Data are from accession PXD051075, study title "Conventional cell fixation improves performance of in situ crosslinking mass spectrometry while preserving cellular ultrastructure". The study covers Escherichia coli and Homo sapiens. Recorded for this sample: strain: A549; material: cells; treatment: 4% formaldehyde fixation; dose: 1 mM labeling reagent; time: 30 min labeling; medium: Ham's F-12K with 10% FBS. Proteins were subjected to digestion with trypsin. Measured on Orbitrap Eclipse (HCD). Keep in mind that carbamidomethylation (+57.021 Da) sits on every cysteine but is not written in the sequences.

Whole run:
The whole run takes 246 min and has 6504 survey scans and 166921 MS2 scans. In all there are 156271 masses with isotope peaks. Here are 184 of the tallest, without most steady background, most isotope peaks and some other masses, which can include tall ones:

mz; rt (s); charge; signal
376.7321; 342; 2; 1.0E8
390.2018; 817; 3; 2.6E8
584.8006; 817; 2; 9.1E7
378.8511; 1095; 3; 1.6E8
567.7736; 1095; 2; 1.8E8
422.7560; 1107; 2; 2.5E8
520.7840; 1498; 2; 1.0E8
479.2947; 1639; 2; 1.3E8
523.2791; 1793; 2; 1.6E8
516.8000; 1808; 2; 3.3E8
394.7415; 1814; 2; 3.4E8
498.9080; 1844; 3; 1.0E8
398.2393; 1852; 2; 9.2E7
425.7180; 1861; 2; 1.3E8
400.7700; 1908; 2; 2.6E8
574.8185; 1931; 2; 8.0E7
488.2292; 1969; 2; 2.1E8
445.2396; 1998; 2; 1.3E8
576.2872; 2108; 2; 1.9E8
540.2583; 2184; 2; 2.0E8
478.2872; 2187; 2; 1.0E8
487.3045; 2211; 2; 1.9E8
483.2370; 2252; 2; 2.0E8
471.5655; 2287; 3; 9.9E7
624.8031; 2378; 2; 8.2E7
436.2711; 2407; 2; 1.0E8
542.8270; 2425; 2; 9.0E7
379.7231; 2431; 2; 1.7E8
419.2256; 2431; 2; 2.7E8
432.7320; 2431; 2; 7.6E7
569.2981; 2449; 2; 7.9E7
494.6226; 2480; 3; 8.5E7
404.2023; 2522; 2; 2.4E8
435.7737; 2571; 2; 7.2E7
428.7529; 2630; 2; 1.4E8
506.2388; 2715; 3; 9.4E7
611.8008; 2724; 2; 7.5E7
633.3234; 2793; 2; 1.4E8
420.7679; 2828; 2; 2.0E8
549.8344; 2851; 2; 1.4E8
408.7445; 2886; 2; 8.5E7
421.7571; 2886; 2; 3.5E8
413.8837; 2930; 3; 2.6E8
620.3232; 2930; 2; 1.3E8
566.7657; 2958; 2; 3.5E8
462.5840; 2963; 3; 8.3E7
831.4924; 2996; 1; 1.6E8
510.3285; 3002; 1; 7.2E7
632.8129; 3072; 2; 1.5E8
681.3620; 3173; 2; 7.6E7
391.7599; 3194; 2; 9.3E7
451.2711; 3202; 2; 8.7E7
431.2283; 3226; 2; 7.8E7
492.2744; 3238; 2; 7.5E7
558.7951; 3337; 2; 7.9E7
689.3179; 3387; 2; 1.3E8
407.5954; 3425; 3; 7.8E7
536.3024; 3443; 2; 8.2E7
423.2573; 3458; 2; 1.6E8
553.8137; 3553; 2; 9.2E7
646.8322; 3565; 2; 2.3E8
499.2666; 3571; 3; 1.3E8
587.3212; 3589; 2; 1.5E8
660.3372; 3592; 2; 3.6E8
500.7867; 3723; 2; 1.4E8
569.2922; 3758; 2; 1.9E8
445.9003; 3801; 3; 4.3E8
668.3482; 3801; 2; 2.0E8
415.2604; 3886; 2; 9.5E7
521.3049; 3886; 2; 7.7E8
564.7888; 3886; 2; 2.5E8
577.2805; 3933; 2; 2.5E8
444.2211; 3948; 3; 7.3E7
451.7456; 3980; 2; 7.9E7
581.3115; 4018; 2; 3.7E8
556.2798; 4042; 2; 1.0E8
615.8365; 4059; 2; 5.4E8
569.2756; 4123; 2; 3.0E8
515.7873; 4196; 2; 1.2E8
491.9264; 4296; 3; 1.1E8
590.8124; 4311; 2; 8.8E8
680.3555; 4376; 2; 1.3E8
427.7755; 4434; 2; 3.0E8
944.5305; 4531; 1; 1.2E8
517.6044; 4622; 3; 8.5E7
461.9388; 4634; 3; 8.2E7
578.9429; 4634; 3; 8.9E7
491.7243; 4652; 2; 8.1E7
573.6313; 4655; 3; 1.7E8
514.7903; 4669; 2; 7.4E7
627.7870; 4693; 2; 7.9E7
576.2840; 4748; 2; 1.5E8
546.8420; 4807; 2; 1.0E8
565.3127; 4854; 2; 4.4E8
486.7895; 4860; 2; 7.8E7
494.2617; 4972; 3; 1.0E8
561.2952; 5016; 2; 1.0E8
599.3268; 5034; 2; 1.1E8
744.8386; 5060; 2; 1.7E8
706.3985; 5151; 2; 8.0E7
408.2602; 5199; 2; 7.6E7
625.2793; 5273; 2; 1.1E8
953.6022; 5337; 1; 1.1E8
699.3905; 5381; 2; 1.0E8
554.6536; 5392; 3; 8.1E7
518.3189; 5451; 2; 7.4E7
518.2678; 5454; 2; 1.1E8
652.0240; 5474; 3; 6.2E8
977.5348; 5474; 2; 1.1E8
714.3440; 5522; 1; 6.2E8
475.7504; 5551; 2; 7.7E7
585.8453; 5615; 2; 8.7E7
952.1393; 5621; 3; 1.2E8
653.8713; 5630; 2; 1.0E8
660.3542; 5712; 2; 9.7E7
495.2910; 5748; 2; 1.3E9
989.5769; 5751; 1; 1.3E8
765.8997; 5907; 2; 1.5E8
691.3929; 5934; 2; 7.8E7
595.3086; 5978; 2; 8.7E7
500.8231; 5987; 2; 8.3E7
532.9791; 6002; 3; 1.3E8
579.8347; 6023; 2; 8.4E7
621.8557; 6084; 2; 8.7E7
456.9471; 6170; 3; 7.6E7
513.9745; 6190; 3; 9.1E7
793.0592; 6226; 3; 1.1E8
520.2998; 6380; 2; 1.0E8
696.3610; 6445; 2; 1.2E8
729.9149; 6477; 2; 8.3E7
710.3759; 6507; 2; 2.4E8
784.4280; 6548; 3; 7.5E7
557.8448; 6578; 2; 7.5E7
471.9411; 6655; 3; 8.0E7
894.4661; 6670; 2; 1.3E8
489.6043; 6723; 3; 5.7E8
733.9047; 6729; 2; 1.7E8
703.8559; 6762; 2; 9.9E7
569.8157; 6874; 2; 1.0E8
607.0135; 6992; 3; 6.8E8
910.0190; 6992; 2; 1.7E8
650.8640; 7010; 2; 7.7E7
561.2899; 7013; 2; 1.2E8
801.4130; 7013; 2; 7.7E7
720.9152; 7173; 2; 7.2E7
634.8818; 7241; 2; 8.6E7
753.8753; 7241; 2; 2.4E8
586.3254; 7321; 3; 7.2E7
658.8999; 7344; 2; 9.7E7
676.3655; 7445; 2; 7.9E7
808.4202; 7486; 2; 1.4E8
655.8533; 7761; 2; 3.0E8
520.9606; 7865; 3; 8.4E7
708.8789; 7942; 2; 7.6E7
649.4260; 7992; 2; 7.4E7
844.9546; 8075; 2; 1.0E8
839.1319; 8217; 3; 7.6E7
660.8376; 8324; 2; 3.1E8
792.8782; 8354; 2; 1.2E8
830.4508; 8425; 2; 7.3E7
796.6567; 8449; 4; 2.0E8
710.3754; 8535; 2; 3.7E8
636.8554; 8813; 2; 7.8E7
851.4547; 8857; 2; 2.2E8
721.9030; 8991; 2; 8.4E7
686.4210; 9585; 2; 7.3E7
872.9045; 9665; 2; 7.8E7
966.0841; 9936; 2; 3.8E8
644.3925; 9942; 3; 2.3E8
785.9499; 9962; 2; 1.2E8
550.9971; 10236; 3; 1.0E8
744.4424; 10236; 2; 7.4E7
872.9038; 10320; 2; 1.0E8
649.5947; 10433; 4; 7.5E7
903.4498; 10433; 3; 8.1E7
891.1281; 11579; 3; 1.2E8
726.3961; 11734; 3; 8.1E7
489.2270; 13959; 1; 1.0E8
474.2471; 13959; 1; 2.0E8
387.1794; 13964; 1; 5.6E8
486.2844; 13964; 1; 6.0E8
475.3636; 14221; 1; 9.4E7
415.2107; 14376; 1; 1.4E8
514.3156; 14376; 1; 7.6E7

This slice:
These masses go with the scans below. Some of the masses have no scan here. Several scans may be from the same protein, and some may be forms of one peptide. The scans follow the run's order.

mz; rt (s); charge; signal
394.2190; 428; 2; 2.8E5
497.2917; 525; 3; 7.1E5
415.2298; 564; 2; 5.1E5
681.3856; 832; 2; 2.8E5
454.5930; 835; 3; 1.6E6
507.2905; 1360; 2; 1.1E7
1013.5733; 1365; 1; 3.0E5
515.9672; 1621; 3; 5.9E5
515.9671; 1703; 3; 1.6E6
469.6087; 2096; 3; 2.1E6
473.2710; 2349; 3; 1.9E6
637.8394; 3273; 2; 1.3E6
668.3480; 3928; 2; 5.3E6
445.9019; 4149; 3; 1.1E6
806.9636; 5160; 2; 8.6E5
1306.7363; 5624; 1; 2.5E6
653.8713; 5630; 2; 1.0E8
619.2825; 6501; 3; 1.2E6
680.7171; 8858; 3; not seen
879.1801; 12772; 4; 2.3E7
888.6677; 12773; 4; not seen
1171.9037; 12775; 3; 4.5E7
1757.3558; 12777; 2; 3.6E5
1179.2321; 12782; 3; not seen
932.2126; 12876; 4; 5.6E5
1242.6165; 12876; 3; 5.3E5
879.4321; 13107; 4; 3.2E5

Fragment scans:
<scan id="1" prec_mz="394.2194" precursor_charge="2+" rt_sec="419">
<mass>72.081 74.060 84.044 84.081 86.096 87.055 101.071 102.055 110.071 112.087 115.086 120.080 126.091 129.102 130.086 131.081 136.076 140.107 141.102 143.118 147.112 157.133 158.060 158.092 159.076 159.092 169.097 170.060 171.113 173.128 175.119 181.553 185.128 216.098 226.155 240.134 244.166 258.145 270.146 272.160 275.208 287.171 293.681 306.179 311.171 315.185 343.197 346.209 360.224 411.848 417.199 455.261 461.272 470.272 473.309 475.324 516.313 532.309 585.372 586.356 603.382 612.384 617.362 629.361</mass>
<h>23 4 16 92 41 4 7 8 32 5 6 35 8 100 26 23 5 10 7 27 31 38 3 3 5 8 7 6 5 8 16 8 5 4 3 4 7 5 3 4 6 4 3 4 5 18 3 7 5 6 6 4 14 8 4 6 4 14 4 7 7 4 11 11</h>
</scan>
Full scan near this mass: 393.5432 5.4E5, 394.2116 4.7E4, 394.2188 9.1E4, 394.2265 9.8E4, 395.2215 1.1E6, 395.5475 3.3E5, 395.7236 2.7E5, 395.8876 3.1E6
Marked peaks: 147.112 = y(1) +K, 360.224 = y(4) +GGV, 461.272 = y(5) +T, 532.309 = y(6) +A, 629.361 = y(7) +P, 315.185 = y(7)++, 159.076 = b(2) +SA, 129.102 = y(1)-H2O, 130.086 = y(1)-NH3, 343.197 = y(4)-NH3, 258.145 = y(6)-NH3++, 306.179 = y(7)-H2O++, 131.081 = a(2), 216.098 = int(TGG), 240.134 = int(APA), 270.146 = int(PAT), 72.081 = imm(V), 74.060 = imm(T), 84.081 = imm(K-NH3)
Suggested sequence: SAPATGGVK
Estimated probability: 99%
Source protein: Histone H3.2 (H3C15, Q71DI3) (or a close relative)

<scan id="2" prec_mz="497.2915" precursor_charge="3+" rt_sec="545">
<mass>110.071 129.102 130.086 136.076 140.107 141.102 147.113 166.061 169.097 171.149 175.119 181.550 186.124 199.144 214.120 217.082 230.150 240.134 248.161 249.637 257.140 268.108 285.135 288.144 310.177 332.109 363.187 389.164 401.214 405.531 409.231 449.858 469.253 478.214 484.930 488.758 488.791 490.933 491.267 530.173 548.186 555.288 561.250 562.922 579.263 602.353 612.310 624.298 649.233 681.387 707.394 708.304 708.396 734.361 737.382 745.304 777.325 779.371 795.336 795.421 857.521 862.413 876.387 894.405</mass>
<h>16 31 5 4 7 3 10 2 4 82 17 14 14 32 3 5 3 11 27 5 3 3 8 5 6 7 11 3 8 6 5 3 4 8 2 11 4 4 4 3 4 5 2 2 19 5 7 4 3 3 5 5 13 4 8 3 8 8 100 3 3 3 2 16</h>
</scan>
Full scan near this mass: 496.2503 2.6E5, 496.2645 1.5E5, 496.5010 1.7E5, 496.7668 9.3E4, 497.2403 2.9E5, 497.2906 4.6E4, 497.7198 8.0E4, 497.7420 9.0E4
Marked peaks: 175.119 = y(1) +R, 409.231 = y(3) +PH, 602.353 = y(11)++, 681.387 = y(13)++ +SA, 110.071 = imm(H)
Suggested sequence: KSAPATGGVK[+56.0262]KPHR
Estimated probability: 25%
Not ruled out: KSAPATGGVKK[+56.0262]PHR (10%)
Same sequence; the site is what is uncertain.
Source protein: Histone H3.2 (H3C15, Q71DI3) (or a close relative), if the peptide is right

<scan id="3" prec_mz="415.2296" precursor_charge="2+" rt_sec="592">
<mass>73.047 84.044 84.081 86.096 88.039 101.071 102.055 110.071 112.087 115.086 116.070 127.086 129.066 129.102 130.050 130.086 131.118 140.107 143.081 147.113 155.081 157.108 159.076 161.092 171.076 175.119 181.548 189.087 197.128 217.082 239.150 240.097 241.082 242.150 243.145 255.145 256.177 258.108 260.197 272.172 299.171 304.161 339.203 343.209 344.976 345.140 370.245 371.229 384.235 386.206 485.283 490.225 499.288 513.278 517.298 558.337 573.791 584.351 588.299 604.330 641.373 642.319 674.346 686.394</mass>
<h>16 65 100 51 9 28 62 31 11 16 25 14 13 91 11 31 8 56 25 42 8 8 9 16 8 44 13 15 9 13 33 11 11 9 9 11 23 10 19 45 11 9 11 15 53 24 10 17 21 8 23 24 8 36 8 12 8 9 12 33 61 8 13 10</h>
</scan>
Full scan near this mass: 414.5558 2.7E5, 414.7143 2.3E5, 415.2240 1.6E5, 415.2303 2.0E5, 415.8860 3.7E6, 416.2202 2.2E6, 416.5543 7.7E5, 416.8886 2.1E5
Marked peaks: 175.119 = y(1) +R, 272.172 = y(2) +P, 343.209 = y(3) +A, 584.351 = y(5) +GK[+56.0262], 641.373 = y(6) +G, 189.087 = b(2) +ST, 157.108 = y(1)-H2O, 255.145 = y(2)-NH3, 171.076 = b(2)-H2O, 161.092 = a(2), 112.087 = imm(R-NH3)
Suggested sequence: STGGK[+56.0262]APR
Estimated probability: 90%
Source protein: Histone H3.2 (H3C15, Q71DI3) (or a close relative)

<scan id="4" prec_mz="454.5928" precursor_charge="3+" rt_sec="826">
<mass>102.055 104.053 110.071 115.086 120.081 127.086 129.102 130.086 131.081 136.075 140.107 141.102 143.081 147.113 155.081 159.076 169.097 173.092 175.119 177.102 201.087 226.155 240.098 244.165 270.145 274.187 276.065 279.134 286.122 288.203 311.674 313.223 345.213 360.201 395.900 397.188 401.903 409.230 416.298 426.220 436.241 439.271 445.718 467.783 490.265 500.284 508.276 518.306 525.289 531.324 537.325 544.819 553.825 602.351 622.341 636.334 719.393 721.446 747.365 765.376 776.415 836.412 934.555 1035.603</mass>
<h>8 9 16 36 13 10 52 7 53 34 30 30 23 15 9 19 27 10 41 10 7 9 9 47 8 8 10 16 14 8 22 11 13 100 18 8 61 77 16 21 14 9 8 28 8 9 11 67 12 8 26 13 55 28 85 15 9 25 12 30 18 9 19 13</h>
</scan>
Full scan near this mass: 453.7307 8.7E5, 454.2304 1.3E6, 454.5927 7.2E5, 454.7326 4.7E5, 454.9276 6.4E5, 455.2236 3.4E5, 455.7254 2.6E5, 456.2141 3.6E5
Compared with scan 1, the neutral mass is about 574.33 Da heavier. Shared peaks include scan 1's b(2). Moved by the same mass, divided by the ion's charge: that scan's y(1) to 721.446 (y(5) here), y(4) to 934.555 (y(8) here), y(5) to 1035.603 (y(9) here), y(7)++ to 602.351 (y(11)++ here).
Marked peaks: 175.119 = y(1) +R, 409.230 = y(3) +PH, 537.325 = y(4) +K, 721.446 = y(5) +K[+56.0262], 439.271 = y(7)++ +GV, 934.555 = y(8) +G, 467.783 = y(8)++, 1035.603 = y(9) +T, 518.306 = y(9)++, 553.825 = y(10)++ +A, 602.351 = y(11)++ +P, 401.903 = y(11)+++, 159.076 = b(2) +SA, 544.819 = y(10)-H2O++, 131.081 = a(2), 270.145 = int(PAT), 110.071 = imm(H)
Suggested sequence: SAPATGGVK[+56.0262]KPHR
Estimated probability: 90%
Source protein: Histone H3.2 (H3C15, Q71DI3) (or a close relative)

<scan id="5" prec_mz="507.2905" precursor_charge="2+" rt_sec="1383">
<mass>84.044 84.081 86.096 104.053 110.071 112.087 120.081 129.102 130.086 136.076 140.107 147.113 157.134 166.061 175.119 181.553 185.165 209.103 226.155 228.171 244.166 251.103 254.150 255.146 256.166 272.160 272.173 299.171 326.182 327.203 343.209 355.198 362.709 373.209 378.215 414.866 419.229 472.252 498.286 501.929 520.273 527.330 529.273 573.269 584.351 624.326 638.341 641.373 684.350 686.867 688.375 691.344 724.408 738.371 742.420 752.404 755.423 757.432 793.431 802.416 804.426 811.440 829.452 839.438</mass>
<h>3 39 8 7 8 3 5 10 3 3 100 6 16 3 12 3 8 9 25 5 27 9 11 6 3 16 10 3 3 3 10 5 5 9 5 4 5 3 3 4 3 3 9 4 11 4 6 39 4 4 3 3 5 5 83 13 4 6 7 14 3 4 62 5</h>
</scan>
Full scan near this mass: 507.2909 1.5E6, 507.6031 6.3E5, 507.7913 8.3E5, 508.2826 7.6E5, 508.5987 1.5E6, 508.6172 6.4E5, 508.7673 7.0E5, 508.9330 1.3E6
Against scan 3, the neutral mass is about 184.12 Da heavier. Recurring here: that scan's y(1), y(2), y(3), y(5) and y(6). Moved by the same mass: scan 3's b(2) to 373.209 (b(3) here).
Marked peaks: 175.119 = y(1) +R, 272.173 = y(2) +P, 343.209 = y(3) +A, 527.330 = y(4) +K[+56.0262], 584.351 = y(5) +G, 641.373 = y(6) +G, 829.452 = y(8) +ST, 272.160 = b(2) +K[+56.0262]S, 373.209 = b(3) +T, 255.146 = y(2)-NH3, 326.182 = y(3)-NH3, 811.440 = y(8)-H2O, 254.150 = b(2)-H2O, 355.198 = b(3)-H2O, 157.134 = a(1), 244.166 = a(2), 498.286 = prec-H2O++, 228.171 = int(K[+56.0262]A-CO), 256.166 = int(K[+56.0262]A), 299.171 = int(GGK[+56.0262]), 112.087 = imm(R-NH3)
Suggested sequence: K[+56.0262]STGGK[+56.0262]APR
Estimated probability: 85%
Source protein: Histone H3.2 (H3C15, Q71DI3) (or a close relative)

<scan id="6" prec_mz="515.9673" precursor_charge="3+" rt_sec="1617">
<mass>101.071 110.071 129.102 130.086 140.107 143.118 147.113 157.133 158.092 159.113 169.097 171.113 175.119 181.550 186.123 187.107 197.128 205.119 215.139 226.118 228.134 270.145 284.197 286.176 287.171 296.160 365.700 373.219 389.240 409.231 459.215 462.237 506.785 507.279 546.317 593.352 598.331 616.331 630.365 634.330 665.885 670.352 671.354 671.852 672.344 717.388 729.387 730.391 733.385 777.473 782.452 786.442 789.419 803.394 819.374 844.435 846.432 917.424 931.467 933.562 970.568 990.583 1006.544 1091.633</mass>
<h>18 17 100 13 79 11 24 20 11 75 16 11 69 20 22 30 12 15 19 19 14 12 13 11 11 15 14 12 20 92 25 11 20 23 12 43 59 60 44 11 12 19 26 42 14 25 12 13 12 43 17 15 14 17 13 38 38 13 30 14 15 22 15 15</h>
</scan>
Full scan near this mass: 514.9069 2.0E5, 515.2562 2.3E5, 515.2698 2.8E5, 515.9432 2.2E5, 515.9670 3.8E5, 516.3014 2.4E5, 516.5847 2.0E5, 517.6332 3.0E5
Marked peaks: 175.119 = y(1) +R, 409.231 = y(3) +PH, 205.119 = y(3)++, 593.352 = y(4) +K[+56.0262], 777.473 = y(5) +K[+56.0262], 389.240 = y(5)++, 933.562 = y(7) +GV, 990.583 = y(8) +G, 1091.633 = y(9) +T, 546.317 = y(9)++, 630.365 = y(11)++ +PA, 665.885 = y(12)++ +A, 287.171 = b(3) +KSA, 228.134 = b(5)++ +PA, 670.352 = b(8) +TGG, 158.092 = y(1)-NH3, 270.145 = b(3)-NH3, 110.071 = imm(H)
Suggested sequence: KSAPATGGVK[+56.0262]K[+56.0262]PHR
Estimated probability: 90%
Source protein: Histone H3.2 (H3C15, Q71DI3) (or a close relative)

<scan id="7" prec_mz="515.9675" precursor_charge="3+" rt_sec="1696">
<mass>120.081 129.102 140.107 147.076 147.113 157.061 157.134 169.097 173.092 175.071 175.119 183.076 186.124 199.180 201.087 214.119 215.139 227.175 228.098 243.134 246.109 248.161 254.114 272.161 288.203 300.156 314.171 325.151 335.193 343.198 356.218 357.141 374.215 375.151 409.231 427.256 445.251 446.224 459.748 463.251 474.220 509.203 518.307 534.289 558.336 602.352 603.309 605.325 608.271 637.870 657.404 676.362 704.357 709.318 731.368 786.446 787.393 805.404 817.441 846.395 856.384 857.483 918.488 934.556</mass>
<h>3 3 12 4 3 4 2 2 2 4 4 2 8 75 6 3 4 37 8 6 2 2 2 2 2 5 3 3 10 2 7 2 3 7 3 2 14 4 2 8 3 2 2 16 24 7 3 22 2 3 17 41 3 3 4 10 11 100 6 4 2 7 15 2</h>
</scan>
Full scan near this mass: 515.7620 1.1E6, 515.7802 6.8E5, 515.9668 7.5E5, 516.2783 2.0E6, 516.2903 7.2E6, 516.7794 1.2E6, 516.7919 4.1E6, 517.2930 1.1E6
Marked peaks: 175.119 = y(1) +R, 409.231 = y(3) +PH, 934.556 = y(8), 518.307 = y(9)++ +T, 602.352 = y(11)++ +PA, 637.870 = y(12)++ +A, 272.161 = b(2) +K[+56.0262]S, 343.198 = b(3) +A, 157.134 = a(1)
Suggested sequence: K[+56.0262]SAPATGGVK[+56.0262]KPHR
Estimated probability: 25%
Not ruled out: K[+56.0262]SAPATGGVKK[+56.0262]PHR (10%)
Same sequence; the site is what is uncertain.
Source protein: Histone H3.2 (H3C15, Q71DI3) (or a close relative), if the peptide is right

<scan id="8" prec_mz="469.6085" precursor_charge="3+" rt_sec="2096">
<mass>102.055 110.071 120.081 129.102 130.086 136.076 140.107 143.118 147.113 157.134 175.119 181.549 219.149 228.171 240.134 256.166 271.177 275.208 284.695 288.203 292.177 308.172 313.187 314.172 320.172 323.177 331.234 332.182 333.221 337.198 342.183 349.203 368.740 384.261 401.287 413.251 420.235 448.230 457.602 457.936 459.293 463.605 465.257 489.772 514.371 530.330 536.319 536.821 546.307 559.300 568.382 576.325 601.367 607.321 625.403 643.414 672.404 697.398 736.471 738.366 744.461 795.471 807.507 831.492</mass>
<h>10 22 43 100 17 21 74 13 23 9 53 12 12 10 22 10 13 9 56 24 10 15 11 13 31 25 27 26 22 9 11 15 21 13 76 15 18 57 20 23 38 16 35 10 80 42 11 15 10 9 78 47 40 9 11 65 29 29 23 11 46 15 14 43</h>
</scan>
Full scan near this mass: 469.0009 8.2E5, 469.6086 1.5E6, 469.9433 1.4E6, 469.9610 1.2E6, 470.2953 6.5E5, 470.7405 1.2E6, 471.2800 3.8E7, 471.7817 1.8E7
Marked peaks: 175.119 = y(1) +R, 288.203 = y(2) +I, 401.287 = y(3) +L, 514.371 = y(4) +L, 643.414 = y(5) +E, 744.461 = y(6) +T, 831.492 = y(7) +S, 320.172 = b(2) +RY, 448.230 = b(3) +Q, 576.325 = b(4) +K, 332.182 = b(5)++ +S, 271.177 = y(2)-NH3, 384.261 = y(3)-NH3, 625.403 = y(5)-H2O, 559.300 = b(4)-NH3, 323.177 = b(5)-H2O++, 292.177 = a(2), 420.235 = a(3), 463.605 = prec-H2O+++, 102.055 = imm(E), 136.076 = imm(Y)
Suggested sequence: RYQKSTELLIR
Estimated probability: 99%
Source protein: Histone H3.2 (H3C15, Q71DI3) (or a close relative)

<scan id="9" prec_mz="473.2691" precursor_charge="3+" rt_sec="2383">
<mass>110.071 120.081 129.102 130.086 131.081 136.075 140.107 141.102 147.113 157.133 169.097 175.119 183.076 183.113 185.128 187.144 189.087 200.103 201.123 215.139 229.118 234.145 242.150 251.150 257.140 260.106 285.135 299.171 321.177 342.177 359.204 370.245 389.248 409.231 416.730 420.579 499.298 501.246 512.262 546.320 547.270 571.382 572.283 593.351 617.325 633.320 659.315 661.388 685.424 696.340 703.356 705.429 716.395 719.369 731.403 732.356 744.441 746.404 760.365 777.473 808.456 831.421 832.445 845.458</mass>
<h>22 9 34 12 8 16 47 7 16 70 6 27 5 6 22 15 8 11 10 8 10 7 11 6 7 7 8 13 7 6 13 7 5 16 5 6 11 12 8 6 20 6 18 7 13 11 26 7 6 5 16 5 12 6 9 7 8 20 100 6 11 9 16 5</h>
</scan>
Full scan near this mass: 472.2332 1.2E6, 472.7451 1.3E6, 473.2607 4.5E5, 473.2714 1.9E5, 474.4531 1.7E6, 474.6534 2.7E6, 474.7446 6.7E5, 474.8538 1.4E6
Marked peaks: 175.119 = y(1) +R, 409.231 = y(3) +PH, 593.351 = y(4) +K[+56.0262], 777.473 = y(5) +K[+56.0262], 546.320 = y(9)++, 420.579 = y(11)+++ +PA, 131.081 = a(2), 110.071 = imm(H)
Suggested sequence: SAPATGGVK[+56.0262]K[+56.0262]PHR
Estimated probability: 40%
Source protein: Histone H3.2 (H3C15, Q71DI3) (or a close relative), if the peptide is right

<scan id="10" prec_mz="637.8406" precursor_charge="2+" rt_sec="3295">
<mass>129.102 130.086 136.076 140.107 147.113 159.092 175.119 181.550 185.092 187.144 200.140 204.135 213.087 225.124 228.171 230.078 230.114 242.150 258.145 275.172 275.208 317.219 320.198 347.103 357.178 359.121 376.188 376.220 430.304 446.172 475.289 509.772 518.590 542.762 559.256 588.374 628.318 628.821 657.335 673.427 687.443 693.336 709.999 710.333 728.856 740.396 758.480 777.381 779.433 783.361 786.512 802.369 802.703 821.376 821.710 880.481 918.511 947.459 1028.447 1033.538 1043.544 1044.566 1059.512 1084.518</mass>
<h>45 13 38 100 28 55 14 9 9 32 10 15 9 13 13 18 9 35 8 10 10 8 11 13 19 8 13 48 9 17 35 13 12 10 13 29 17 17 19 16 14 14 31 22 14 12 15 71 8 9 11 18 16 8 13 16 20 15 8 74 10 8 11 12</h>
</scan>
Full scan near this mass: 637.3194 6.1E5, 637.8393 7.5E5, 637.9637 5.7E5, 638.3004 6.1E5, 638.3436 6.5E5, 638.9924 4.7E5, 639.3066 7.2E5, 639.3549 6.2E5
Marked peaks: 147.113 = y(1) +K, 275.172 = y(2) +Q, 376.220 = y(3) +T, 475.289 = y(4) +V, 588.374 = y(5) +I, 687.443 = y(6) +V, 758.480 = y(7) +A, 918.511 = y(8) +C, 1033.538 = y(9) +D, 242.150 = b(2) +GK[+56.0262], 357.178 = b(3) +D, 129.102 = y(1)-H2O, 130.086 = y(1)-NH3, 258.145 = y(2)-NH3, 225.124 = b(2)-NH3, 347.103 = int(DCA), 446.172 = int(DCAV)
Suggested sequence: GK[+56.0262]DCAVIVTQK
Estimated probability: 90%
Source protein: Proteasome subunit alpha type-6 (PSMA6, P60900)

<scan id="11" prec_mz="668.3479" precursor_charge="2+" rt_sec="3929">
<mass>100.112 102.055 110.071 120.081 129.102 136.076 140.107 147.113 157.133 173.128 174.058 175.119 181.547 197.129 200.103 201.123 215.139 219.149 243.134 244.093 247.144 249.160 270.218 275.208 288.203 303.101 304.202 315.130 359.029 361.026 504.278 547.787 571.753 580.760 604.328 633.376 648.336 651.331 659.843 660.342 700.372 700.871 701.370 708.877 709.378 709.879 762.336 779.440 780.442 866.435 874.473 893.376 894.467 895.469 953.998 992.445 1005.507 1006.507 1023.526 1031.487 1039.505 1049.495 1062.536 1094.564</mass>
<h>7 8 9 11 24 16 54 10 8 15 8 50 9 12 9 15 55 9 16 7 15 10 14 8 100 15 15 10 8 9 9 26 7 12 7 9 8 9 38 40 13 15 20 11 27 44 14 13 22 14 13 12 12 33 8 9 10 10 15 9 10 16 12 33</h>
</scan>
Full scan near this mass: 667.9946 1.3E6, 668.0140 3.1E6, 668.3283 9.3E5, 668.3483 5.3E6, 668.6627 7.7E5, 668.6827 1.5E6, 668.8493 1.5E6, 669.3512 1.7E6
Marked peaks: 175.119 = y(1) +R, 288.203 = y(2) +L, 504.278 = y(4) +TD, 779.440 = y(6) +FK, 894.467 = y(7) +D, 243.134 = b(2) +EI, 1005.507 = y(8)-NH3, 102.055 = a(1), 215.139 = a(2), 315.130 = int(AQD), 120.081 = imm(F), 1006.507 = y(8)-NH3 isotope
Suggested sequence: EIAQDFKTDLR
Estimated probability: 99%
Source protein: Histone H3.2 (H3C15, Q71DI3) (or a close relative)

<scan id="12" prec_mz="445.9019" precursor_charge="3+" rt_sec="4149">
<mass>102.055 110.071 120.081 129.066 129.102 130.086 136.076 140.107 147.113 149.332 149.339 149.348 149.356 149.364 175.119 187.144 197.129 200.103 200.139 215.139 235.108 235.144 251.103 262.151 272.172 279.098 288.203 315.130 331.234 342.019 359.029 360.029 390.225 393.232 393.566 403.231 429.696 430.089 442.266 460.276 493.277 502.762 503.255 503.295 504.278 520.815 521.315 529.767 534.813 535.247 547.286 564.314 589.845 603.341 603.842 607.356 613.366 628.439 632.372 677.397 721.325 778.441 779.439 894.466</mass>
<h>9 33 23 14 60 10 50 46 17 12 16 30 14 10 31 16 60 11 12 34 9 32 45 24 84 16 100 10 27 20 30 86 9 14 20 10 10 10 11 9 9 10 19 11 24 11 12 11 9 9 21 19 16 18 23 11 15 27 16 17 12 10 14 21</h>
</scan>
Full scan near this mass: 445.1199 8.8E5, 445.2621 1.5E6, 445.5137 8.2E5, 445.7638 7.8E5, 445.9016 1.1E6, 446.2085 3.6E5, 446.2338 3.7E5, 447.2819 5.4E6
Same neutral mass as scan 11, at another charge, but 4 min later. The peaks in common include that scan's y(1), y(2), y(4), y(6) and y(7).
Marked peaks: 175.119 = y(1) +R, 288.203 = y(2) +L, 403.231 = y(3) +D, 504.278 = y(4) +T, 632.372 = y(5) +K, 779.439 = y(6) +F, 390.225 = y(6)++, 894.466 = y(7) +D, 547.286 = y(9)++ +AQ, 502.762 = y(8)-H2O++, 503.255 = y(8)-NH3++, 102.055 = a(1), 215.139 = a(2), 315.130 = int(AQD), 120.081 = imm(F)
Suggested sequence: EIAQDFKTDLR
Estimated probability: 99%
Source protein: Histone H3.2 (H3C15, Q71DI3) (or a close relative)

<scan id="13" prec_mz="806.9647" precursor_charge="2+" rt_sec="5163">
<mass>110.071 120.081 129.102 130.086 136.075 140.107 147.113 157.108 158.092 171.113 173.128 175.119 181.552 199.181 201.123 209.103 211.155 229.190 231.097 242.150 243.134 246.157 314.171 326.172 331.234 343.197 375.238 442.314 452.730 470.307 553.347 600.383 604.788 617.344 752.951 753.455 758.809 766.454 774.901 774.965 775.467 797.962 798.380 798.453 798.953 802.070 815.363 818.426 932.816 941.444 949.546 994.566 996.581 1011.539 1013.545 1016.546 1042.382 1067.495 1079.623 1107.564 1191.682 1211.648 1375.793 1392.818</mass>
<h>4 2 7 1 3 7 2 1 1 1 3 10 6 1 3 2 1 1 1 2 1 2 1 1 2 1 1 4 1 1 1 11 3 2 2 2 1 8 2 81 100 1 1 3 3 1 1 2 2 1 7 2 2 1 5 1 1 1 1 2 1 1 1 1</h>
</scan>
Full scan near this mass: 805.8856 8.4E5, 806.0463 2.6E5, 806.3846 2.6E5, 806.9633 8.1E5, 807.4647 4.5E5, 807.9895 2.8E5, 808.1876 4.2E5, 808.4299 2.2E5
Marked peaks: 175.119 = y(1) +R, 246.157 = y(2) +A, 600.383 = y(5) +IQL, 996.581 = y(8) +PK[+56.0262]D, 470.307 = b(4), 617.344 = b(5) +M[+15.9949], 1013.545 = b(8) +PK[+56.0262]D, 157.108 = y(1)-H2O, 158.092 = y(1)-NH3, 1079.623 = y(9)-CH4SO, 1392.818 = y(12)-CH4SO, 553.347 = b(5)-CH4SO, 949.546 = b(8)-CH4SO, 442.314 = a(4), 774.965 = prec-CH4SO++, 797.962 = prec-H2O++, 798.453 = prec-NH3++, 775.467 = prec-CH4SO++ isotope, 798.953 = prec-NH3++ isotope
Suggested sequence: RVTIM[+15.9949]PK[+56.0262]DIQLAR
Estimated probability: 40%
Source protein: Histone H3.2 (H3C15, Q71DI3) (or a close relative), if the peptide is right

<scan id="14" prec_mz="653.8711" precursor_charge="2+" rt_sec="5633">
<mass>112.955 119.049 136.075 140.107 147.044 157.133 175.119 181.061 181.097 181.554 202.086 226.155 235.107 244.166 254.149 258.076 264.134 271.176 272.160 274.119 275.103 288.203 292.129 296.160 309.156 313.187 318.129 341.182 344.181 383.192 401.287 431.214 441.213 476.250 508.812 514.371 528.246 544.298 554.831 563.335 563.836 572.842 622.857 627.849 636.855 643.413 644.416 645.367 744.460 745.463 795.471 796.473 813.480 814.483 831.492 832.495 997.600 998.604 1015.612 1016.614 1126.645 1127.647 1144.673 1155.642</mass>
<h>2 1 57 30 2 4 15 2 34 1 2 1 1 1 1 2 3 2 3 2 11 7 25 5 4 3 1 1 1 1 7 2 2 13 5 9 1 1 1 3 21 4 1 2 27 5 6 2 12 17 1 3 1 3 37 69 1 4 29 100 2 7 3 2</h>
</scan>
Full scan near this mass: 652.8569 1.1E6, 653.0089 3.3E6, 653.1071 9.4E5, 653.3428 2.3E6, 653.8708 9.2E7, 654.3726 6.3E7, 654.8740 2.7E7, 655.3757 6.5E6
Relative to scan 8, the neutral mass is about 100.08 Da lighter. The peaks in common include that scan's y(1), y(2), y(3), y(4), y(5), y(6) and y(7). Moved by the same mass: scan 8's b(4) to 476.250 (b(3) here).
Marked peaks: 175.119 = y(1) +R, 288.203 = y(2) +I, 401.287 = y(3) +L, 514.371 = y(4) +L, 643.413 = y(5) +E, 744.460 = y(6) +T, 831.492 = y(7) +S, 1015.612 = y(8) +K[+56.0262], 292.129 = b(2) +YQ, 476.250 = b(3) +K[+56.0262], 271.176 = y(2)-NH3, 813.480 = y(7)-H2O, 997.600 = y(8)-H2O, 1126.645 = y(9)-NH3, 563.335 = y(9)-H2O++, 274.119 = b(2)-H2O, 275.103 = b(2)-NH3, 264.134 = a(2), 244.166 = int(K[+56.0262]S-CO), 254.149 = int(K[+56.0262]S-H2O), 272.160 = int(K[+56.0262]S), 313.187 = int(QK[+56.0262]), 318.129 = int(STE), 344.181 = int(TEL), 431.214 = int(STEL), 136.075 = imm(Y)
Suggested sequence: YQK[+56.0262]STELLIR
Estimated probability: 90%
Source protein: Histone H3.2 (H3C15, Q71DI3) (or a close relative)

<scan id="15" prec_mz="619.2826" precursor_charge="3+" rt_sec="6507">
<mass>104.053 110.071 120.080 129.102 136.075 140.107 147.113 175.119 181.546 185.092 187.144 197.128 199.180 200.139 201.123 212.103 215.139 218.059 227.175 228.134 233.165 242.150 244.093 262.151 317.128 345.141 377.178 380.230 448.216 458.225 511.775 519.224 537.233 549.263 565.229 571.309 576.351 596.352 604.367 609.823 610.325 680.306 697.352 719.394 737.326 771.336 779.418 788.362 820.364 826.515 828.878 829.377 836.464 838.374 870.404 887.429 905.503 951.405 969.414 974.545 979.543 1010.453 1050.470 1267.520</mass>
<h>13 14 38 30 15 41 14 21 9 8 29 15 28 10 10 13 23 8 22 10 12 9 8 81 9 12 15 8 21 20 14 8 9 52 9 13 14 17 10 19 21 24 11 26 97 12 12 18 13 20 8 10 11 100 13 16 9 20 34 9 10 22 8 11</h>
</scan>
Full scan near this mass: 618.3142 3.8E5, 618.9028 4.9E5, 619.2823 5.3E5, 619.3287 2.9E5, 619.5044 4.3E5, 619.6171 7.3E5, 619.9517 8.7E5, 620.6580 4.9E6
Marked peaks: 175.119 = y(1) +R, 262.151 = y(2) +S, 377.178 = y(3) +D, 448.216 = y(4) +A, 549.263 = y(5) +T, 680.306 = y(6) +M, 737.326 = y(7) +G, 838.374 = y(8) +T, 969.414 = y(9) +M, 215.139 = b(2) +IT, 458.225 = b(4) +EN, 571.309 = b(5) +I, 788.362 = b(7) +GC, 887.429 = b(8) +V, 820.364 = y(8)-H2O, 951.405 = y(9)-H2O, 1050.470 = y(10)-H2O, 1267.520 = y(12)-H2O, 197.128 = b(2)-H2O, 610.325 = b(6)-H2O, 771.336 = b(7)-NH3, 870.404 = b(8)-NH3, 187.144 = a(2), 200.139 = int(NI-CO), 218.059 = int(GC), 228.134 = int(NI), 244.093 = int(EN), 317.128 = int(GCV), 345.141 = int(TEN), 104.053 = imm(M)
Suggested sequence: ITENIGCVMTGMTADSR
Estimated probability: 99%
Source protein: Proteasome subunit alpha type-6 (PSMA6, P60900)

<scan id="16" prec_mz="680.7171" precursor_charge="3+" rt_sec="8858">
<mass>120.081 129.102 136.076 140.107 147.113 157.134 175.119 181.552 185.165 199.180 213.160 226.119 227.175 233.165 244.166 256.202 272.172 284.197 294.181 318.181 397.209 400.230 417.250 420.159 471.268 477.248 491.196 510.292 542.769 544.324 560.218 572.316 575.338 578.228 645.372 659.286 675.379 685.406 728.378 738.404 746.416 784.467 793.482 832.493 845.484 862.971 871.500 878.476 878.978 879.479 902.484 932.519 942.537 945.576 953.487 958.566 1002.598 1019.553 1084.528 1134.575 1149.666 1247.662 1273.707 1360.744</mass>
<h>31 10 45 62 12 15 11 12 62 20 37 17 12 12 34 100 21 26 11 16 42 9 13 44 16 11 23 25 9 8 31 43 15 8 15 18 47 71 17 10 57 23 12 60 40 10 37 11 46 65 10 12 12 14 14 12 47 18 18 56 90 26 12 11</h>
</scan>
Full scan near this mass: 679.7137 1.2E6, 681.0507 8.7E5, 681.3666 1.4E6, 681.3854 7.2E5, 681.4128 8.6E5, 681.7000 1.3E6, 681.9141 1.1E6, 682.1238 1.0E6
Marked peaks: 147.113 = y(1) +K, 294.181 = y(2) +F, 544.324 = y(4) +HL, 645.372 = y(5) +T, 845.484 = y(7) +TV, 932.519 = y(8) +S, 1019.553 = y(9) +S, 1134.575 = y(10) +D, 1247.662 = y(11) +L, 1360.744 = y(12) +L, 878.978 = y(15)++ +PDK[+56.0262], 284.197 = b(2) +K[+56.0262]V, 793.482 = b(6), 129.102 = y(1)-H2O, 157.134 = a(1), 256.202 = a(2), 397.209 = int(PDK[+56.0262]), 510.292 = int(PDK[+56.0262]L), 738.404 = int(PDK[+56.0262]LLD), 120.081 = imm(F), 879.479 = y(15)++ isotope
Suggested sequence: K[+56.0262]VPDK[+56.0262]LLDSSTVTHLFK
Estimated probability: 85%
Source protein: Proteasome subunit alpha type-6 (PSMA6, P60900)

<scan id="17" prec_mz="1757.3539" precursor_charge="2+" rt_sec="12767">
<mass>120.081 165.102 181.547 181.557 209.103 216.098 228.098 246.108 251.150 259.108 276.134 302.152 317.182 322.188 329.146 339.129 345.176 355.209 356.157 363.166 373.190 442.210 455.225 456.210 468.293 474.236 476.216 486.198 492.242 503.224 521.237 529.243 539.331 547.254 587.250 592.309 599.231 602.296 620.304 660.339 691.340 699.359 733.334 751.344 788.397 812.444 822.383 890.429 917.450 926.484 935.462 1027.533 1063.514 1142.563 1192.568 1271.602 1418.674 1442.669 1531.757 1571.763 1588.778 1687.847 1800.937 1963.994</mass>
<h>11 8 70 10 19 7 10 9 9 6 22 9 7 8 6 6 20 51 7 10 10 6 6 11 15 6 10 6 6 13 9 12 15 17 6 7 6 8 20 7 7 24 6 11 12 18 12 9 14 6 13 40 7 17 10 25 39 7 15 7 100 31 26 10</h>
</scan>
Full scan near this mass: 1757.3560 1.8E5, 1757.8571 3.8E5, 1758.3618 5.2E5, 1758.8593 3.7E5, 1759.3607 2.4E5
Marked peaks: 355.209 = y(3) +HAK, 468.293 = y(4) +I, 539.331 = y(5) +A, 699.359 = y(6) +C, 812.444 = y(7) +L, 926.484 = y(8) +N, 1027.533 = y(9) +T, 1142.563 = y(10) +D, 1271.602 = y(11) +E, 1418.674 = y(12) +F, 1531.757 = y(13) +L, 1588.778 = y(14) +G, 1687.847 = y(15) +V, 1800.937 = y(16) +L, 1963.994 = y(17) +Y, 276.134 = b(2) +FQ, 363.166 = b(3) +S, 521.237 = b(5) +SA, 620.304 = b(6) +V, 751.344 = b(7) +M, 822.383 = b(8) +A, 935.462 = b(9) +L, 1192.568 = b(11) +QE, 1571.763 = y(14)-NH3, 259.108 = b(2)-NH3, 503.224 = b(5)-H2O, 602.296 = b(6)-H2O, 733.334 = b(7)-H2O, 917.450 = b(9)-H2O, 592.309 = a(6), 209.103 = int(HA), 216.098 = int(QS), 228.098 = int(SSA-H2O), 246.108 = int(SSA), 251.150 = int(IH), 302.152 = int(AVM), 322.188 = int(AIH), 329.146 = int(QEA), 345.176 = int(SSAV), 373.190 = int(AVMA), 120.081 = imm(F)
Suggested sequence: FQSSAVMALQEASEAYLVGLFEDTNLCAIHAK
Estimated probability: 99%
Source protein: Histone H3.2 (H3C15, Q71DI3)

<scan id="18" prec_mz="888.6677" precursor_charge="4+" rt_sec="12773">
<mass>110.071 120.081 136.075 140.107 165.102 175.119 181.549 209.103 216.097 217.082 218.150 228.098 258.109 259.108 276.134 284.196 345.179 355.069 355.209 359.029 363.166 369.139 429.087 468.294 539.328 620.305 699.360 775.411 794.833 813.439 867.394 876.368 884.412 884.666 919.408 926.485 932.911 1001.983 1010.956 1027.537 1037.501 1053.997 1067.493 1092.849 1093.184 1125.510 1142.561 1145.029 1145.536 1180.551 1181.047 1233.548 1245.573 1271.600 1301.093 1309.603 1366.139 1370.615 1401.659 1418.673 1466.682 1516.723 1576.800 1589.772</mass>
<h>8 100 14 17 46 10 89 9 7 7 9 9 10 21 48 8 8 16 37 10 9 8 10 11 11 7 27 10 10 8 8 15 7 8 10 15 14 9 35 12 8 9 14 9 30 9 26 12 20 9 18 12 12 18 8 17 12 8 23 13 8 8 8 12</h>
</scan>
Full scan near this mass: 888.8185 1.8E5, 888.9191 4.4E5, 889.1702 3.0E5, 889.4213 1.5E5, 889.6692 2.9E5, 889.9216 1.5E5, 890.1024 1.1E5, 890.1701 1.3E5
Marked peaks: 218.150 = y(2) +AK, 355.209 = y(3) +H, 468.294 = y(4) +I, 539.328 = y(5) +A, 699.360 = y(6) +C, 926.485 = y(8) +NL, 1027.537 = y(9) +T, 1142.561 = y(10) +D, 1271.600 = y(11) +E, 1418.673 = y(12) +F, 1145.029 = y(20)++, 1180.551 = y(21)++ +A, 1466.682 = y(26)++, 1092.849 = y(30)+++, 276.134 = b(2) +FQ, 363.166 = b(3) +S, 620.305 = b(6) +SAV, 1401.659 = y(12)-NH3, 259.108 = b(2)-NH3, 884.412 = prec-NH3++++, 209.103 = int(HA), 216.097 = int(QS), 217.082 = int(DT), 258.109 = int(QE), 345.179 = int(SSAV), 110.071 = imm(H), 120.081 = imm(F), 136.075 = imm(Y), 884.666 = prec-NH3++++ isotope, 1093.184 = y(30)+++ isotope, 1145.536 = y(20)++ isotope, 1181.047 = y(21)++ isotope
Suggested sequence: FQSSAVMALQEASEAYLVGLFEDTNLCAIHAK with a calcium ion in place of two protons (+37.947 Da) (unlocalised)
Estimated probability: 40%
Source protein: Histone H3.2 (H3C15, Q71DI3), if the peptide is right

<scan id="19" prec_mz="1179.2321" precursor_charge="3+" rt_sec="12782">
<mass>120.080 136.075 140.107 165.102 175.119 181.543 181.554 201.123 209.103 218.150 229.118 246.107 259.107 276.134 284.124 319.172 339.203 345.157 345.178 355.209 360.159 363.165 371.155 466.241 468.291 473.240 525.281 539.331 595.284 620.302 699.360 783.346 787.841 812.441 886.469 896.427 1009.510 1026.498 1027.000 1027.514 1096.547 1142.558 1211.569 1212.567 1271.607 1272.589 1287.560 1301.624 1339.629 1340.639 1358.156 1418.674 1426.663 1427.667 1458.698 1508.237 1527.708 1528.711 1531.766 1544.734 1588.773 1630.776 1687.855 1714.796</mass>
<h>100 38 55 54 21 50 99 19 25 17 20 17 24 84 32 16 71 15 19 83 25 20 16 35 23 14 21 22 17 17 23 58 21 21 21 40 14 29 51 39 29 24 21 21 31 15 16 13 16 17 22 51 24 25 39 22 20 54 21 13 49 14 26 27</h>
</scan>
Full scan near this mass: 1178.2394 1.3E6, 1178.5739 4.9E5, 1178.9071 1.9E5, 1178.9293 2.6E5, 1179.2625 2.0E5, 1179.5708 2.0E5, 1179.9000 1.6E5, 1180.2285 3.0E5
Compared with scan 17, this peptide measures about 21.98 Da heavier. The peaks in common include scan 17's y(6), y(7), y(10), y(11), y(12), y(13), y(14) and y(15).
Marked peaks: 218.150 = y(2) +AK, 355.209 = y(3) +H, 468.291 = y(4) +I, 539.331 = y(5) +A, 699.360 = y(6) +C, 812.441 = y(7) +L, 1142.558 = y(10) +DTN, 1271.607 = y(11) +E, 1418.674 = y(12) +F, 1531.766 = y(13) +L, 1588.773 = y(14) +G, 1687.855 = y(15) +V, 1458.698 = y(26)++, 1508.237 = y(27)++ +V, 1630.776 = y(30)++ +SSA, 276.134 = b(2) +FQ, 363.165 = b(3) +S, 620.302 = b(6) +SAV, 201.123 = y(2)-NH3, 1009.510 = y(9)-H2O, 259.107 = b(2)-NH3, 345.157 = b(3)-H2O, 246.107 = int(SSA), 345.178 = int(SSAV), 120.080 = imm(F), 136.075 = imm(Y)
Suggested sequence: FQSSAVMALQEASEAYLVGLFEDTNLCAIHAK with a sodium ion in place of a proton (+21.982 Da) (unlocalised)
Estimated probability: 90%
Source protein: Histone H3.2 (H3C15, Q71DI3)

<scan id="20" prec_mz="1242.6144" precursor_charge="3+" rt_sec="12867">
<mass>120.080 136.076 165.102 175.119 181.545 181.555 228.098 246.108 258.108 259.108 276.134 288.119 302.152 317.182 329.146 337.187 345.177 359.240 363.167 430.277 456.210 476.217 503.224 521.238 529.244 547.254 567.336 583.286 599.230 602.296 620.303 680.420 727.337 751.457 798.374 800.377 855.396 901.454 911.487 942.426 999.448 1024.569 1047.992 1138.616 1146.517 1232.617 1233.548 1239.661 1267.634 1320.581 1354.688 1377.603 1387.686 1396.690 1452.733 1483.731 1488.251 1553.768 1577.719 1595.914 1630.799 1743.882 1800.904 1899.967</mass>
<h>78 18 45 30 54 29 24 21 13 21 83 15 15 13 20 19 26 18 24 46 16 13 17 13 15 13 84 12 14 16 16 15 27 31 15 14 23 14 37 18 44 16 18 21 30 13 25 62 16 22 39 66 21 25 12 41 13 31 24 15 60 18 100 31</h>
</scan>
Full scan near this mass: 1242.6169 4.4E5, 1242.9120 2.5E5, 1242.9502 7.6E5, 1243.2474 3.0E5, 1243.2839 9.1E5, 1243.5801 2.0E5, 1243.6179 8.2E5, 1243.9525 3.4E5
Against scan 17, this peptide measures about 212.13 Da heavier. Shared peaks include scan 17's b(2), b(3), b(5) and b(6). Shifted by that mass: scan 17's y(3) to 567.336 (y(4) here), y(4) to 680.420 (y(5) here), y(5) to 751.457 (y(6) here), y(6) to 911.487 (y(7) here), y(7) to 1024.569 (y(8) here).
Marked peaks: 175.119 = y(1) +R, 359.240 = y(2) +K[+56.0262], 430.277 = y(3) +A, 567.336 = y(4) +H, 680.420 = y(5) +I, 751.457 = y(6) +A, 911.487 = y(7) +C, 1024.569 = y(8) +L, 1138.616 = y(9) +N, 1239.661 = y(10) +T, 1354.688 = y(11) +D, 1483.731 = y(12) +E, 1630.799 = y(13) +F, 1743.882 = y(14) +L, 1800.904 = y(15) +G, 1899.967 = y(16) +V, 1267.634 = y(22)++, 1452.733 = y(25)++ +LQE, 1488.251 = y(26)++ +A, 1553.768 = y(27)++ +M, 276.134 = b(2) +FQ, 363.167 = b(3) +S, 521.238 = b(5) +SA, 620.303 = b(6) +V, 1387.686 = y(24)-NH3++, 259.108 = b(2)-NH3, 503.224 = b(5)-H2O, 602.296 = b(6)-H2O, 228.098 = int(SSA-H2O), 246.108 = int(SSA), 258.108 = int(QE), 288.119 = int(EAS), 302.152 = int(AVM), 329.146 = int(QEA), 345.177 = int(SSAV), 120.080 = imm(F), 136.076 = imm(Y)
Suggested sequence: FQSSAVMALQEASEAYLVGLFEDTNLCAIHAK[+56.0262]R
Estimated probability: 90%
Source protein: Histone H3.2 (H3C15, Q71DI3)

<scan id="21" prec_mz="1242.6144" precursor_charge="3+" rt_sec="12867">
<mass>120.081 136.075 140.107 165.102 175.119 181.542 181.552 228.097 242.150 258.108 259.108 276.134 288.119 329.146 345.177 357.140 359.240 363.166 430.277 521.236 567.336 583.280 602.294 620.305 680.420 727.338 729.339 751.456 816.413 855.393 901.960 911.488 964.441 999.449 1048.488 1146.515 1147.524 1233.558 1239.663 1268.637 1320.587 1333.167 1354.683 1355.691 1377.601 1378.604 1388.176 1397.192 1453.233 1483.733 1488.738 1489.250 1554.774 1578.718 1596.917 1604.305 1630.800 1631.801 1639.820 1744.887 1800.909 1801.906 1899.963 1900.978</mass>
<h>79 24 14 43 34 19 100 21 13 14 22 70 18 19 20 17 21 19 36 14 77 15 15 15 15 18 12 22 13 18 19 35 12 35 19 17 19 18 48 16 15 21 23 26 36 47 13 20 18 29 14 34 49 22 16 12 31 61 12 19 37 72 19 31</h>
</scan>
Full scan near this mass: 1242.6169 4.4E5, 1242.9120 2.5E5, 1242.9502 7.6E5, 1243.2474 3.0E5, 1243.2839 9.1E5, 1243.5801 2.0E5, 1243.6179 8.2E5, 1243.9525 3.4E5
The same precursor as scan 20 and at about the same time. Shared peaks include scan 20's y(6), y(7), y(10), y(11), y(12), y(13), y(15) and y(16).
Marked peaks: 175.119 = y(1) +R, 359.240 = y(2) +K[+56.0262], 430.277 = y(3) +A, 567.336 = y(4) +H, 680.420 = y(5) +I, 751.456 = y(6) +A, 911.488 = y(7) +C, 1239.663 = y(10) +TNL, 1354.683 = y(11) +D, 1483.733 = y(12) +E, 1630.800 = y(13) +F, 1800.909 = y(15) +GL, 1899.963 = y(16) +V, 276.134 = b(2) +FQ, 363.166 = b(3) +S, 521.236 = b(5) +SA, 620.305 = b(6) +V, 259.108 = b(2)-NH3, 602.294 = b(6)-H2O, 288.119 = int(EAS), 329.146 = int(QEA), 345.177 = int(SSAV), 120.081 = imm(F), 136.075 = imm(Y), 1355.691 = y(11) isotope, 1801.906 = y(15) isotope, 1900.978 = y(16) isotope
Suggested sequence: FQSSAVMALQEASEAYLVGLFEDTNLCAIHAK[+56.0262]R
Estimated probability: 90%
Source protein: Histone H3.2 (H3C15, Q71DI3)

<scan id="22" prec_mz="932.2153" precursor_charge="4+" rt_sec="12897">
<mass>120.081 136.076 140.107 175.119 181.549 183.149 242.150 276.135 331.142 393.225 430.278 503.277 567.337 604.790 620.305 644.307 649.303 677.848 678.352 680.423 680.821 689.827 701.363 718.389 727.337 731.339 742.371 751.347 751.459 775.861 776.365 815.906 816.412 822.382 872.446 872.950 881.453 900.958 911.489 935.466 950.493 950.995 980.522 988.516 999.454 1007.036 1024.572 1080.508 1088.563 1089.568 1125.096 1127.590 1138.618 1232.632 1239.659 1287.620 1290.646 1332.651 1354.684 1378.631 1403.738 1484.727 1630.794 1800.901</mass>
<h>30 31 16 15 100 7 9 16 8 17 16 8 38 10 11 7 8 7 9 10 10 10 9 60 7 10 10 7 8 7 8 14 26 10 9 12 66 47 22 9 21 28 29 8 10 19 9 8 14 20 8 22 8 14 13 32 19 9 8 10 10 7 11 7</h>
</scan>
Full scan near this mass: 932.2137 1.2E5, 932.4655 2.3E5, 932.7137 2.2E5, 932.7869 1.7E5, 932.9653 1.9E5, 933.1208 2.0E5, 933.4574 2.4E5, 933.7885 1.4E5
The same neutral mass as scan 20, in a different charge state and at about the same time. Recurring here: scan 20's y(6), y(7), y(8), y(9), y(10), y(11), y(13) and y(15).
Marked peaks: 175.119 = y(1) +R, 430.278 = y(3) +AK[+56.0262], 567.337 = y(4) +H, 680.423 = y(5) +I, 751.459 = y(6) +A, 911.489 = y(7) +C, 1024.572 = y(8) +L, 1138.618 = y(9) +N, 1239.659 = y(10) +T, 1354.684 = y(11) +D, 677.848 = y(11)++, 742.371 = y(12)++ +E, 1630.794 = y(13) +F, 815.906 = y(13)++, 872.446 = y(14)++ +L, 1800.901 = y(15) +G, 900.958 = y(15)++, 950.493 = y(16)++ +V, 1007.036 = y(17)++ +L, 1088.563 = y(18)++ +Y, 276.135 = b(2) +FQ, 620.305 = b(6), 751.347 = b(7) +M, 822.382 = b(8) +A, 935.466 = b(9) +L, 393.225 = int(HAK[+56.0262]), 120.081 = imm(F), 136.076 = imm(Y), 678.352 = y(11)++ isotope, 816.412 = y(13)++ isotope, 872.950 = y(14)++ isotope, 950.995 = y(16)++ isotope
Suggested sequence: FQSSAVMALQEASEAYLVGLFEDTNLCAIHAK[+56.0262]R
Estimated probability: 90%
Source protein: Histone H3.2 (H3C15, Q71DI3)

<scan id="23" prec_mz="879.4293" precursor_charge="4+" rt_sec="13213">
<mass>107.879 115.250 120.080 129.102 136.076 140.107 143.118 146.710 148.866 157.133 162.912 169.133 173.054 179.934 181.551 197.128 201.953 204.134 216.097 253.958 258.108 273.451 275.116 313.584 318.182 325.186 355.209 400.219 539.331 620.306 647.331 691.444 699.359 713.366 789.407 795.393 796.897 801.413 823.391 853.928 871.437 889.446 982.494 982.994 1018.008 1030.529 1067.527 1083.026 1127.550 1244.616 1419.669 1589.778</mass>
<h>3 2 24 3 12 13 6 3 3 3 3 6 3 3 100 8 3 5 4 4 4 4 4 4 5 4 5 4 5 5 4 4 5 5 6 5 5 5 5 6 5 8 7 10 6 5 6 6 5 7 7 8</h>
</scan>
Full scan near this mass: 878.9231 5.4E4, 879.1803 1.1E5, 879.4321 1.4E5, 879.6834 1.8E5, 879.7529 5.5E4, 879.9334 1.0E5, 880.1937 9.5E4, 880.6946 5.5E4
Against scan 17, this peptide measures about 0.99 Da heavier. The peaks in common include that scan's b(6), y(3), y(5) and y(6). Shifted by that mass: that scan's y(12) to 1419.669, y(14) to 1589.778.
Marked peaks: 355.209 = y(3) +HAK, 539.331 = y(5) +AI, 699.359 = y(6) +C, 1419.669 = y(12), 1589.778 = y(14) +GL, 795.393 = y(14)++, 982.994 = y(17)++ +YLV, 1083.026 = y(19)++ +EA, 620.306 = b(6), 129.102 = y(1)-H2O, 318.182 = int(GLF), 120.080 = imm(F), 136.076 = imm(Y)
Suggested sequence: FQSSAVMALQEASEAYLVGLFEDTN[+0.9840]LCAIHAK
Estimated probability: 75%
Source protein: Histone H3.2 (H3C15, Q71DI3), if the peptide is right

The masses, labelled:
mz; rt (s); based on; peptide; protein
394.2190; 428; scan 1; SAPATGGVK; H3C15 (or a close relative)
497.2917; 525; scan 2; KSAPATGGVK[+56.0262]KPHR (only a guess); H3C15 (or a close relative), if the peptide is right
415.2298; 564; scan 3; STGGK[+56.0262]APR; H3C15 (or a close relative)
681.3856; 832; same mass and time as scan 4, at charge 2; SAPATGGVK[+56.0262]KPHR; H3C15 (or a close relative)
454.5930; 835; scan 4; SAPATGGVK[+56.0262]KPHR; H3C15 (or a close relative)
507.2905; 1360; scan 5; K[+56.0262]STGGK[+56.0262]APR; H3C15 (or a close relative)
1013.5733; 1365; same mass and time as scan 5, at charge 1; K[+56.0262]STGGK[+56.0262]APR; H3C15 (or a close relative)
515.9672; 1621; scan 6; KSAPATGGVK[+56.0262]K[+56.0262]PHR; H3C15 (or a close relative)
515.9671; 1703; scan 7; K[+56.0262]SAPATGGVK[+56.0262]KPHR (only a guess); H3C15 (or a close relative), if the peptide is right
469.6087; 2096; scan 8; RYQKSTELLIR; H3C15 (or a close relative)
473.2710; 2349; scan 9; SAPATGGVK[+56.0262]K[+56.0262]PHR (only a guess); H3C15 (or a close relative), if the peptide is right
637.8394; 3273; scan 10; GK[+56.0262]DCAVIVTQK; PSMA6
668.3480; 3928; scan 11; EIAQDFKTDLR; H3C15 (or a close relative)
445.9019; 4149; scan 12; EIAQDFKTDLR; H3C15 (or a close relative)
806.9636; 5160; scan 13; RVTIM[+15.9949]PK[+56.0262]DIQLAR (only a guess); H3C15 (or a close relative), if the peptide is right
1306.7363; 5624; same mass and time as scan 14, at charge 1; YQK[+56.0262]STELLIR; H3C15 (or a close relative)
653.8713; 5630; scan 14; YQK[+56.0262]STELLIR; H3C15 (or a close relative)
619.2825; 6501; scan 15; ITENIGCVMTGMTADSR; PSMA6
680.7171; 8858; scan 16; K[+56.0262]VPDK[+56.0262]LLDSSTVTHLFK; PSMA6
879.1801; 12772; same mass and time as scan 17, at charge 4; FQSSAVMALQEASEAYLVGLFEDTNLCAIHAK; H3C15
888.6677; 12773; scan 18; FQSSAVMALQEASEAYLVGLFEDTNLCAIHAK, carrying a calcium ion in place of two protons (+37.947 Da) at an undetermined site (only a guess); H3C15, if the peptide is right
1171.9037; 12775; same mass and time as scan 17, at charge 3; FQSSAVMALQEASEAYLVGLFEDTNLCAIHAK; H3C15
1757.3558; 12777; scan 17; FQSSAVMALQEASEAYLVGLFEDTNLCAIHAK; H3C15
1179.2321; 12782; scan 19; FQSSAVMALQEASEAYLVGLFEDTNLCAIHAK with a sodium ion in place of a proton (+21.982 Da); the site is not settled; H3C15
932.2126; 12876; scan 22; FQSSAVMALQEASEAYLVGLFEDTNLCAIHAK[+56.0262]R; H3C15
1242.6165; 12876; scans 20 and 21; FQSSAVMALQEASEAYLVGLFEDTNLCAIHAK[+56.0262]R; H3C15
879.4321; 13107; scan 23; FQSSAVMALQEASEAYLVGLFEDTN[+0.9840]LCAIHAK (uncertain); H3C15, if the peptide is right

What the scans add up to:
- Scans 1, 3, 4, 5, 6, 8, 11, 12, 14, 17, 19, 20, 21 and 22: 10 peptides of Histone H3.2 (H3C15, Q71DI3). These scans cover residues 10-18, 28-41, 54-64 and 74-117 of its 136 residues. 8 of the peptides could also come from a close relative. Scans 2, 7, 9, 13, 18 and 23 may belong here too.
- Scans 10, 15 and 16: 3 peptides of Proteasome subunit alpha type-6 (PSMA6, P60900). These scans cover residues 44-88 of its 246 residues.